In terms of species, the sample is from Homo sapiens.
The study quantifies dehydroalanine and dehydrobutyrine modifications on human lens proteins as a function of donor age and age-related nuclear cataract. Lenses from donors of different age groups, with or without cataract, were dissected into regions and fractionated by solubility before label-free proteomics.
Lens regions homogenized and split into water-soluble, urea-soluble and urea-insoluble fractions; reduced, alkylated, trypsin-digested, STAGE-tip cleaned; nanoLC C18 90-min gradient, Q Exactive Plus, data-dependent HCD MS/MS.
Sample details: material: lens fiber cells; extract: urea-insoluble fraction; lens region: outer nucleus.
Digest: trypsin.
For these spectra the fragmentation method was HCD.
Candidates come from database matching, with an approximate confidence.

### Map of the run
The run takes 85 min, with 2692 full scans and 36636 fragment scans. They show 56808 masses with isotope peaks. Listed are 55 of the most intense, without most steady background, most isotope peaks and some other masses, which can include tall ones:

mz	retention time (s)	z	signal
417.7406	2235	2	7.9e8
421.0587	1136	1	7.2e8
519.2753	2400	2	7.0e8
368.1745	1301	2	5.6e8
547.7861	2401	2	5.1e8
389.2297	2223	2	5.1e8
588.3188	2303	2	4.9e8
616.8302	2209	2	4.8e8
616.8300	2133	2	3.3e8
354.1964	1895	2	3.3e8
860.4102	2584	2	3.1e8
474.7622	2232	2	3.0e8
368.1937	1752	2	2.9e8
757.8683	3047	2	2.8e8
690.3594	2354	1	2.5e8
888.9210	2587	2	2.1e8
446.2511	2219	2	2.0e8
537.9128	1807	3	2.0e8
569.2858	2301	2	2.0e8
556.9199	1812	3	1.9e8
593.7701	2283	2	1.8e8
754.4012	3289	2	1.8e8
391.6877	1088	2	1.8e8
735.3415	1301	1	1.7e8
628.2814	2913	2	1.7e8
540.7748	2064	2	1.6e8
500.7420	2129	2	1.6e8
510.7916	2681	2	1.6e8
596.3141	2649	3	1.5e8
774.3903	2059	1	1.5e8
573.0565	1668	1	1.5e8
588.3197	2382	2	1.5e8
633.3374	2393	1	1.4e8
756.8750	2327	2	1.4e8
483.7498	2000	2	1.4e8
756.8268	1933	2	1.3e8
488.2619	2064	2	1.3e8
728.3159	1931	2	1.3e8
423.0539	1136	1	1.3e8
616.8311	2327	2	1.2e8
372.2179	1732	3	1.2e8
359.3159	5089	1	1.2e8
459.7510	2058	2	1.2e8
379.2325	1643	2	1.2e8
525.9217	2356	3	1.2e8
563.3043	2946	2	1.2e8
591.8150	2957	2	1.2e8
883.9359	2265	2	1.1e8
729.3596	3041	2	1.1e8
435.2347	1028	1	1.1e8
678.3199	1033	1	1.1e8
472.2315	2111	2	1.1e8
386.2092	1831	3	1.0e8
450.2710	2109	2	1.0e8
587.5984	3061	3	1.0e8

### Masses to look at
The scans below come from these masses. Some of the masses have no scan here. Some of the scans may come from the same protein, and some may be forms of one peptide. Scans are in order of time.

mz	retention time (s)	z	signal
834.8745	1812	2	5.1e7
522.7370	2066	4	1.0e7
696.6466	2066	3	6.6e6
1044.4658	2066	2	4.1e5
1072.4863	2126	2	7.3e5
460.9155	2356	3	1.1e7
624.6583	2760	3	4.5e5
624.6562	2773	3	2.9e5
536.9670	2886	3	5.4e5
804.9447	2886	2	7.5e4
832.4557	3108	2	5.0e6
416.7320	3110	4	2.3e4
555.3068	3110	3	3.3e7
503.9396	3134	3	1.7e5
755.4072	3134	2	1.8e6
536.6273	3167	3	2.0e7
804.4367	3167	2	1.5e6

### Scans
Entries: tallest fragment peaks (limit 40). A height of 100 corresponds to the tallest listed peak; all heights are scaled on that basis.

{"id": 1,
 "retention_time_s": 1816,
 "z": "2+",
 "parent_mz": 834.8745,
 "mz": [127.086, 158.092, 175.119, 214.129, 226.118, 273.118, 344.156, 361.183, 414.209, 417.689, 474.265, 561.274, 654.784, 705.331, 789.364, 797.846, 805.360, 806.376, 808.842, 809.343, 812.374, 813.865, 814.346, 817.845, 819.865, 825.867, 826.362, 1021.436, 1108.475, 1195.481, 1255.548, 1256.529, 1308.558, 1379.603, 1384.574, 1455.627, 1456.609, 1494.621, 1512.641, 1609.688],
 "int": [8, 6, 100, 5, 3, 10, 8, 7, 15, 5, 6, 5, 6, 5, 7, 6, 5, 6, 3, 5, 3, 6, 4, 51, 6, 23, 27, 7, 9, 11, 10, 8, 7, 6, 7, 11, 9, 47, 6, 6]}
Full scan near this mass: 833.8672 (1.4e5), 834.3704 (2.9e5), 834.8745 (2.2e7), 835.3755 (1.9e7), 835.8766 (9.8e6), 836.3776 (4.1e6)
ID: (+57.02)-RAEFSGEC(+57.02)SNLADR
Confidence: moderate
Fragment ions:
  158.092 y1-NH3
  175.119 y1
  214.129 b1
  273.118 y2-NH3
  344.156 y3-NH3
  361.183 y3
  414.209 b3
  417.689 b7 2+
  474.265 y4
  561.274 b4
  654.784 b11 2+
  705.331 b6
  825.867 p-H2O 2+
  826.362 p-NH3 2+
  1021.436 y9
  1108.475 y10
  1195.481 b10
  1255.548 y11
  1308.558 b11
  1379.603 b12
  1384.574 y12
  1455.627 y13
  1494.621 b13

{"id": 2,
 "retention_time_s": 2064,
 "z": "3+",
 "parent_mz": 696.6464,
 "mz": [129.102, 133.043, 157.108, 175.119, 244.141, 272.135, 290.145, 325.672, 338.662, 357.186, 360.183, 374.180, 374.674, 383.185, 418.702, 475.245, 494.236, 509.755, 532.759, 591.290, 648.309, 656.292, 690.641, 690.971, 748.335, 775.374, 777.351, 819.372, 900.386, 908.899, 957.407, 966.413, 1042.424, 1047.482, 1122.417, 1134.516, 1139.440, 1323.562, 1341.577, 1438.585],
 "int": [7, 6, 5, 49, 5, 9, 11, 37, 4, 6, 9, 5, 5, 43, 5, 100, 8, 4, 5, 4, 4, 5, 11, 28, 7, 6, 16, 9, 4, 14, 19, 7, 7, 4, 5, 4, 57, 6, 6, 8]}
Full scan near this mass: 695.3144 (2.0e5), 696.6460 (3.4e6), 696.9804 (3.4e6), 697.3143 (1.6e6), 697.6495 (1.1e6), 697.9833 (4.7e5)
ID: RAEFSGEC(+57.02)SN(+0.98)LADRGFDR
Confidence: very strong
Fragment ions:
  133.043 imm(C(cam))
  157.108 y1-H2O
  175.119 y1
  272.135 y2-H2O
  290.145 y2
  325.672 y5 2+
  357.186 b3
  374.180 y6-H2O 2+
  374.674 y6-NH3 2+
  383.185 y6 2+
  418.702 y7 2+
  475.245 y8 2+
  494.236 y4
  532.759 y9 2+
  591.290 b5
  648.309 b6
  656.292 y11 2+
  690.641 p-H2O 3+
  690.971 p-NH3 3+
  748.335 y6-NH3
  777.351 b7
  819.372 y7-NH3
  957.407 b17 2+
  966.413 y17 2+
  1047.482 y9-NH3
  1122.417 b10-NH3
  1134.516 y10-NH3
  1139.440 b10
  1323.562 b12
  1438.585 b13

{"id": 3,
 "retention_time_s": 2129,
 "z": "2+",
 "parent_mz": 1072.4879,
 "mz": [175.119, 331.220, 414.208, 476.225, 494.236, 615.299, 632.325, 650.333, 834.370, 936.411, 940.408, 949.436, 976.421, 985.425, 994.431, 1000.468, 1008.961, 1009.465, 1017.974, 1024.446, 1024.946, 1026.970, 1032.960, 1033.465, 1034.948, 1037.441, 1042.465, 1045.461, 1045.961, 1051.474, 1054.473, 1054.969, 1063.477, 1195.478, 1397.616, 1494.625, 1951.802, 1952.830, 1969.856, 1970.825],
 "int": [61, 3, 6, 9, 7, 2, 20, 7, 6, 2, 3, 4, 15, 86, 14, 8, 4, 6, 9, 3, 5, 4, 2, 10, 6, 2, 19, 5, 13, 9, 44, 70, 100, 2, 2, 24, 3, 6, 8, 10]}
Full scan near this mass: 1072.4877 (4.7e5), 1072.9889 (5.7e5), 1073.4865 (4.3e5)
ID: RAE(+57.02)FSGEC(+57.02)SNLADRGFDR
Confidence: very weak
Other candidates: (+57.02)-RAEFSGEC(+57.02)SNLADRGFDR (very weak)
Localization is not certain.
Fragment ions for the leading candidate:
  175.119 y1
  414.208 b3
  476.225 y4-H2O
  494.236 y4
  632.325 y5-H2O
  650.333 y5
  834.370 b7
  976.421 b17-H2O 2+
  985.425 b17 2+
  994.431 y17 2+
  1063.477 p-H2O 2+
  1195.478 b10
  1494.625 b13
  1952.830 b17-NH3
  1969.856 b17
  1970.825 y17-NH3

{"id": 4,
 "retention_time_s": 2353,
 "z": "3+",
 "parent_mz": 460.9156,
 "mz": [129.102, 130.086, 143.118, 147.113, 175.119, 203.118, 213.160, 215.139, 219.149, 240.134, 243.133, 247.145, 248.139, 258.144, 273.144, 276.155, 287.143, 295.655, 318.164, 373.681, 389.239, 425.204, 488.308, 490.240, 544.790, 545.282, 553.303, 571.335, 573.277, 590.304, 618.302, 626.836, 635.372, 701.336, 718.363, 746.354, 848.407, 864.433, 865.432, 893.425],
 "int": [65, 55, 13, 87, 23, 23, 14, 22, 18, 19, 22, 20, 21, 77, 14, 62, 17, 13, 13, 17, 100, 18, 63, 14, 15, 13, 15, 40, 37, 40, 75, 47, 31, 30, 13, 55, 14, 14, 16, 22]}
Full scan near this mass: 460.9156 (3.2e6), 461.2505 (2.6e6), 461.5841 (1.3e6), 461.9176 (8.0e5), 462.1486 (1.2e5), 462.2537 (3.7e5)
ID: (+57.02)-AFRGEQFVLEK
Confidence: strong
Fragment ions:
  129.102 y1-H2O
  130.086 y1-NH3
  147.113 y1
  213.160 internal VL
  215.139 internal LE-CO
  219.149 internal FV-CO
  243.133 internal LE
  247.145 internal FV
  248.139 a2
  258.144 y2-H2O
  276.155 y2
  373.681 b6 2+
  389.239 y3
  488.308 y4
  490.240 internal FRGE
  590.304 a5
  618.302 b5
  626.836 y10 2+
  635.372 y5
  718.363 a6
  746.354 b6
  865.432 a7
  893.425 b7

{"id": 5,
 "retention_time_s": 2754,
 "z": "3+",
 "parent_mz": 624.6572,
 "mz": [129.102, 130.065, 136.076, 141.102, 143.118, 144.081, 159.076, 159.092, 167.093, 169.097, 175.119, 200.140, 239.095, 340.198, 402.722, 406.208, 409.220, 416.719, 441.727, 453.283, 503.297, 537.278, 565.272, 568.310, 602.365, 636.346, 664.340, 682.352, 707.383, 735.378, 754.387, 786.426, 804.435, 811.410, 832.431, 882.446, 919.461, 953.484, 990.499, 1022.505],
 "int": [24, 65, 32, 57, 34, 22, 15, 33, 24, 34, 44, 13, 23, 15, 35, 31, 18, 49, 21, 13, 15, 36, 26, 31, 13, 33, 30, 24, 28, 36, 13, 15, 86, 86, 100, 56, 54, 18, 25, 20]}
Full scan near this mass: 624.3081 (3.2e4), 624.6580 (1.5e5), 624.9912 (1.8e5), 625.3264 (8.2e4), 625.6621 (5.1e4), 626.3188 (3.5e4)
ID: (+57.02)-LM(+15.99)DALKHASNMLGELR
Confidence: very weak
Fragment ions:
  143.118 a1
  175.119 y1
  416.719 y7 2+
  441.727 b7 2+
  832.431 y7
  882.446 b7
  919.461 y8
  953.484 b8
  990.499 y9
  1022.505 b9-H2O

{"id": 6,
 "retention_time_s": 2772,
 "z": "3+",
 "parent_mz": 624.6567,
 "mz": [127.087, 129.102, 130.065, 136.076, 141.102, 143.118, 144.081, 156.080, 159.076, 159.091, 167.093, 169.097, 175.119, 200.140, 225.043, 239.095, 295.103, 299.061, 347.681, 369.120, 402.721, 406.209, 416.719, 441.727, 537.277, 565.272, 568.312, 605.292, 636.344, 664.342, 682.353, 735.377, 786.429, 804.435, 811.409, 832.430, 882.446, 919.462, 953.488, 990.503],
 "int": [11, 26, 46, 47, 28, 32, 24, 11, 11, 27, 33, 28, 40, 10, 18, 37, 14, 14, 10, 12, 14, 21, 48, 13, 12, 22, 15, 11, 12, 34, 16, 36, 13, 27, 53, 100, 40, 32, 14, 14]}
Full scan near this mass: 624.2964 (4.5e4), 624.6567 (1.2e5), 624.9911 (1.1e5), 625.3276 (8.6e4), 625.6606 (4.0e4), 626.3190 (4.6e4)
ID: (+57.02)-LM(+15.99)DALKHASNMLGELR
Confidence: very weak
Fragment ions:
  143.118 a1
  175.119 y1
  416.719 y7 2+
  441.727 b7 2+
  832.430 y7
  882.446 b7
  919.462 y8
  953.488 b8
  990.503 y9

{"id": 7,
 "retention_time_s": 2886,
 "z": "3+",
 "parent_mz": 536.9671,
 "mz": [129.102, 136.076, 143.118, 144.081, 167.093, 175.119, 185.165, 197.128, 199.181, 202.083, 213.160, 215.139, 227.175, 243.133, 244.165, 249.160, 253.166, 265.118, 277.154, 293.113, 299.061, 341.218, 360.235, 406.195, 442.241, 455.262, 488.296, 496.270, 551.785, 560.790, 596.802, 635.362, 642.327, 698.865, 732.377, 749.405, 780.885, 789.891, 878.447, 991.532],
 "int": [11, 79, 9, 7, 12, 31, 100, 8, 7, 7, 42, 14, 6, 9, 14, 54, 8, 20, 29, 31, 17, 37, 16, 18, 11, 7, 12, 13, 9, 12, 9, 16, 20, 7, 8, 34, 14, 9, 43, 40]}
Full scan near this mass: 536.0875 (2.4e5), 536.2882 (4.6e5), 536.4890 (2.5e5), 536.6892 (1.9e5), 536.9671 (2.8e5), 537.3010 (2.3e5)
ID: VILYELENFQGKR
Confidence: very strong
Fragment ions:
  136.076 imm(Y)
  175.119 y1
  185.165 a2
  199.181 internal IL-CO
  213.160 b2
  215.139 internal EL-CO
  227.175 internal IL
  243.133 internal EL
  249.160 internal LY-CO
  265.118 internal YE-CO
  277.154 internal LY
  293.113 internal YE
  360.235 y3
  406.195 internal LYE
  488.296 y4
  496.270 y8 2+
  551.785 y9-H2O 2+
  560.790 y9 2+
  635.362 y5
  642.327 y10 2+
  698.865 y11 2+
  732.377 y6-NH3
  749.405 y6
  878.447 y7
  991.532 y8

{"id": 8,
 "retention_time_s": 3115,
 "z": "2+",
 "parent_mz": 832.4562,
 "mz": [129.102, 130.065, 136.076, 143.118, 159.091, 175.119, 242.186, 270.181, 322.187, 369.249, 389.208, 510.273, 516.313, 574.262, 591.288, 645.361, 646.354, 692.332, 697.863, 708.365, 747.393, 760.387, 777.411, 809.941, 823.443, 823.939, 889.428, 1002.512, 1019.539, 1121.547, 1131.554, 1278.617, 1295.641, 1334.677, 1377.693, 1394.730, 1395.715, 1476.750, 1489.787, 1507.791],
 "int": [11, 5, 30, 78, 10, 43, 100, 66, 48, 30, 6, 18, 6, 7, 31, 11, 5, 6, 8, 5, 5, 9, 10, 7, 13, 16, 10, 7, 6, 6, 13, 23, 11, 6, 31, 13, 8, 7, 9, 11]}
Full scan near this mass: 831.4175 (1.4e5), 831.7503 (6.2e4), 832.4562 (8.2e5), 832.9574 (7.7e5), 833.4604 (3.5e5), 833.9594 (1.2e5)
ID: (+57.02)-LVVFELENFQGRR
Confidence: strong
Fragment ions:
  143.118 a1
  175.119 y1
  242.186 a2
  270.181 b2
  369.249 b3
  389.208 y6 2+
  510.273 y8 2+
  516.313 b4
  645.361 b5
  697.863 y11 2+
  747.393 y12 2+
  760.387 y6-NH3
  777.411 y6
  823.443 p-H2O 2+
  823.939 p-NH3 2+
  889.428 y7-NH3
  1002.512 y8-NH3
  1019.539 y8
  1131.554 b9-NH3
  1278.617 y10-NH3
  1295.641 y10
  1377.693 y11-NH3
  1394.730 y11
  1476.750 y12-NH3
  1489.787 b12

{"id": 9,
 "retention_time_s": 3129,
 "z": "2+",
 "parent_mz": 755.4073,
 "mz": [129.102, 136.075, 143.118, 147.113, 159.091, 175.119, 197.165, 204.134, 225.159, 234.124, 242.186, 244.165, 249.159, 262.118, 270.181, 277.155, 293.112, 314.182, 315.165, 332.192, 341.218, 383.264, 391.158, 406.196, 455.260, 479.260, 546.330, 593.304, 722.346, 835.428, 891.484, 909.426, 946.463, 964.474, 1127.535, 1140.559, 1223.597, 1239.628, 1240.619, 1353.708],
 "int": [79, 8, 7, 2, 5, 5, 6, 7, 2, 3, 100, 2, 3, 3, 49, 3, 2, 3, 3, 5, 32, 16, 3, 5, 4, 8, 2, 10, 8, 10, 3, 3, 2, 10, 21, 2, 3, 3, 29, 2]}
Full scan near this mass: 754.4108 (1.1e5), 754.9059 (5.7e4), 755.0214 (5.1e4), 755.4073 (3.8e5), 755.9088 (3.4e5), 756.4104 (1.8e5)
ID: (+57.02)-VILYELENFQGK
Confidence: strong
Fragment ions:
  129.102 a1
  136.075 imm(Y)
  147.113 y1
  204.134 y2
  234.124 internal NF-CO
  242.186 a2
  249.159 internal LY-CO
  262.118 internal NF
  270.181 b2
  277.155 internal LY
  293.112 internal YE
  314.182 y3-H2O
  315.165 y3-NH3
  332.192 y3
  383.264 b3
  391.158 internal ENF
  406.196 internal LYE
  479.260 y4
  546.330 b4
  593.304 y5
  722.346 y6
  835.428 y7
  946.463 y8-H2O
  964.474 y8
  1127.535 y9
  1223.597 y10-NH3
  1240.619 y10
  1353.708 y11

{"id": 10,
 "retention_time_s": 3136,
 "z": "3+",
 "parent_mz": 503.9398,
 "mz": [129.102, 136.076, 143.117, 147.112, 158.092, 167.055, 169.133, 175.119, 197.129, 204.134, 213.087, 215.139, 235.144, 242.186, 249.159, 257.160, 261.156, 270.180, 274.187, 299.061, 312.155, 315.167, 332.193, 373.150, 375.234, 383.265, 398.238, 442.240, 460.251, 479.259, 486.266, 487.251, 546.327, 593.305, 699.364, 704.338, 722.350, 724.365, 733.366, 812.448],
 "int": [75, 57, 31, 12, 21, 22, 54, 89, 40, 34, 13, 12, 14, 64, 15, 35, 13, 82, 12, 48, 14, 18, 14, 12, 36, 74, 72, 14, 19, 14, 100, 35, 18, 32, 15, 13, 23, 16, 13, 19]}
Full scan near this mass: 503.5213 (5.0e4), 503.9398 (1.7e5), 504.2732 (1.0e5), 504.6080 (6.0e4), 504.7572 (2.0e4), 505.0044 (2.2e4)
Same neutral mass as scan 9, at another charge and at about the same time. Shared peaks include that scan's b3, b4, y1, y2, y3, y4, y5 and y6.
ID: (+57.02)-VILYELENFQGK
Confidence: moderate
Fragment ions:
  129.102 a1
  136.076 imm(Y)
  147.112 y1
  204.134 y2
  242.186 a2
  270.180 b2
  315.167 y3-NH3
  332.193 y3
  383.265 b3
  479.259 y4
  546.327 b4
  593.305 y5
  704.338 y6-H2O
  722.350 y6

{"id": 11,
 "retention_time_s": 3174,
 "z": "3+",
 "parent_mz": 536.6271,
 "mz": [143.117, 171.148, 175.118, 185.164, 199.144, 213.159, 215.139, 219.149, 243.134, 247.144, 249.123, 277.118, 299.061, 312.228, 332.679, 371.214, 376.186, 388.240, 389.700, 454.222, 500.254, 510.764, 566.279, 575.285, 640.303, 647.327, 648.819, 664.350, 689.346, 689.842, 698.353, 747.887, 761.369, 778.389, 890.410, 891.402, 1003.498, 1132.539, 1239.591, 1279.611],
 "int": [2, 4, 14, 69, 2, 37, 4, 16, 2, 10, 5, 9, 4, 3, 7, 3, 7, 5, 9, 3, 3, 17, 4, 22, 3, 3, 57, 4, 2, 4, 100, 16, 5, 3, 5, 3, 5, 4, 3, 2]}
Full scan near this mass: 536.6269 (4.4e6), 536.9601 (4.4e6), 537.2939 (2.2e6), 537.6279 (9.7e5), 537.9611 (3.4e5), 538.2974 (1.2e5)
ID: LVVFELENFQ(+0.98)GRR
Confidence: very strong
Fragment ions:
  171.148 internal VV-CO
  175.118 y1
  185.164 a2
  199.144 internal VV
  213.159 b2
  215.139 internal EL-CO
  219.149 internal VF-CO
  243.134 internal EL
  247.144 internal VF
  249.123 internal FE-CO
  277.118 internal FE
  312.228 b3
  332.679 y5 2+
  371.214 y3-NH3
  376.186 internal VFE
  388.240 y3
  389.700 y6 2+
  454.222 y7 2+
  500.254 y4-NH3
  510.764 y8 2+
  566.279 y9-H2O 2+
  575.285 y9 2+
  640.303 y10-NH3 2+
  647.327 y5-NH3
  648.819 y10 2+
  664.350 y5
  689.346 y11-H2O 2+
  689.842 y11-NH3 2+
  698.353 y11 2+
  747.887 y12 2+
  761.369 y6-NH3
  778.389 y6
  890.410 y7-NH3
  1003.498 y8-NH3
  1132.539 y9-NH3
  1279.611 y10-NH3

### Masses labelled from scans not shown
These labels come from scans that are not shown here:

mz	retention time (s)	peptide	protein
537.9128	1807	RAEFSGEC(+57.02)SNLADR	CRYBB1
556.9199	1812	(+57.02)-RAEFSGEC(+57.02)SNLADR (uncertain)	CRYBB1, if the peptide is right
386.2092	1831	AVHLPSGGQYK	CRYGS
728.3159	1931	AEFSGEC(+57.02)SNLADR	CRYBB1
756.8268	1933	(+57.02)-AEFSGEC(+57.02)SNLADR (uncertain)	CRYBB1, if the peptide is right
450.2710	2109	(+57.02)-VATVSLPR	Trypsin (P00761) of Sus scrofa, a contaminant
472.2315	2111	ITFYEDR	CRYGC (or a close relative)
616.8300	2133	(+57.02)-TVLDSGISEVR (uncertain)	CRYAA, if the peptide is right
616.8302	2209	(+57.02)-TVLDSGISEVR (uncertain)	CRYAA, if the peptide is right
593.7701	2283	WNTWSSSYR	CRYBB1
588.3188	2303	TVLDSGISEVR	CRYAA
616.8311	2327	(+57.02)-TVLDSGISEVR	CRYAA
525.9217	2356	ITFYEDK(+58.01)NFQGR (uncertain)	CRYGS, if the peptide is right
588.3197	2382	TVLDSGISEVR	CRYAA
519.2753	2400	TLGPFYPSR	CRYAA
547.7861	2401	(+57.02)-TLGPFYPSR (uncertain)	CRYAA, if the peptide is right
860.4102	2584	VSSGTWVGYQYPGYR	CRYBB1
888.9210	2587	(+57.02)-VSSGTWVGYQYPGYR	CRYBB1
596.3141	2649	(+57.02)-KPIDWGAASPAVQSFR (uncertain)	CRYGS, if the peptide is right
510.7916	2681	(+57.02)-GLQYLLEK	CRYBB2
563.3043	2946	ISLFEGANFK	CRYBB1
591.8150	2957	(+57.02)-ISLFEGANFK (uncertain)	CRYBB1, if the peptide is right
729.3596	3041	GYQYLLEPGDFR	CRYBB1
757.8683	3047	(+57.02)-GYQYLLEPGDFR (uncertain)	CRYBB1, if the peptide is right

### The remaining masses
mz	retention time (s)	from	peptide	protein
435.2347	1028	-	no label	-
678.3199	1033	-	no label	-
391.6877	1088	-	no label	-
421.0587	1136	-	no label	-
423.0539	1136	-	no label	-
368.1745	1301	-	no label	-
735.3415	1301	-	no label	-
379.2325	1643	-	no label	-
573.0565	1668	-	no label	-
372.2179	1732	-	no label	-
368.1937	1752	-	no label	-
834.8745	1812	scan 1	(+57.02)-RAEFSGEC(+57.02)SNLADR (uncertain)	CRYBB1, if the peptide is right
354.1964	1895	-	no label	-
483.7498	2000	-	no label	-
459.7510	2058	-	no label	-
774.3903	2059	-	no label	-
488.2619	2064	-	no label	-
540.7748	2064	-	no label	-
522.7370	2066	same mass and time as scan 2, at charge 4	RAEFSGEC(+57.02)SN(+0.98)LADRGFDR	CRYBB1
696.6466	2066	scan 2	RAEFSGEC(+57.02)SN(+0.98)LADRGFDR	CRYBB1
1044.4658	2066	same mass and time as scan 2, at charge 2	RAEFSGEC(+57.02)SN(+0.98)LADRGFDR	CRYBB1
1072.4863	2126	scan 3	RAE(+57.02)FSGEC(+57.02)SNLADRGFDR (only a guess)	CRYBB1, if the peptide is right
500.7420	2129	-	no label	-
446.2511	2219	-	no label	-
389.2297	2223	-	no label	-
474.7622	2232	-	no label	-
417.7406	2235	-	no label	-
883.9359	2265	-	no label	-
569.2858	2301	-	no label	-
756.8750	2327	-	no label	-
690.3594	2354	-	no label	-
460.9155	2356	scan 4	(+57.02)-AFRGEQFVLEK	CRYBB3
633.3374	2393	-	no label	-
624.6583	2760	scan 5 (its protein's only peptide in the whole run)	(+57.02)-LM(+15.99)DALKHASNMLGELR (only a guess)	VPS35, if the peptide is right (rests on one peptide)
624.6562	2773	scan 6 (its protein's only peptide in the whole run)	(+57.02)-LM(+15.99)DALKHASNMLGELR (only a guess)	VPS35, if the peptide is right (rests on one peptide)
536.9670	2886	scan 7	VILYELENFQGKR	CRYBB3
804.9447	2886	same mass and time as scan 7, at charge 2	VILYELENFQGKR	CRYBB3
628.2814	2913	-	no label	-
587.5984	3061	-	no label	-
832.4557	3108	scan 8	(+57.02)-LVVFELENFQGRR	CRYBB1
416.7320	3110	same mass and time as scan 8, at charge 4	(+57.02)-LVVFELENFQGRR	CRYBB1
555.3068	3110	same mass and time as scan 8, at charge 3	(+57.02)-LVVFELENFQGRR	CRYBB1
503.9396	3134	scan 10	(+57.02)-VILYELENFQGK (uncertain)	CRYBB3, if the peptide is right
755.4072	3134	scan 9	(+57.02)-VILYELENFQGK	CRYBB3
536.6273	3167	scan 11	LVVFELENFQ(+0.98)GRR	CRYBB1
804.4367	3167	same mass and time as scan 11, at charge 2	LVVFELENFQ(+0.98)GRR	CRYBB1
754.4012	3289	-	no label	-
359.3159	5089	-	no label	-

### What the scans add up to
- Scans 2, 8 and 11: 2 peptides of Beta-crystallin B1 (CRYBB1, P53674). These scans cover residues 61-90 of its 252 residues. Scans 1 and 3 may belong here too.
- Scans 4, 7 and 9: 3 peptides of Beta-crystallin B3 (CRYBB3, P26998). These scans cover residues 26-38 and 73-83 of its 211 residues. Scan 10 may belong here too.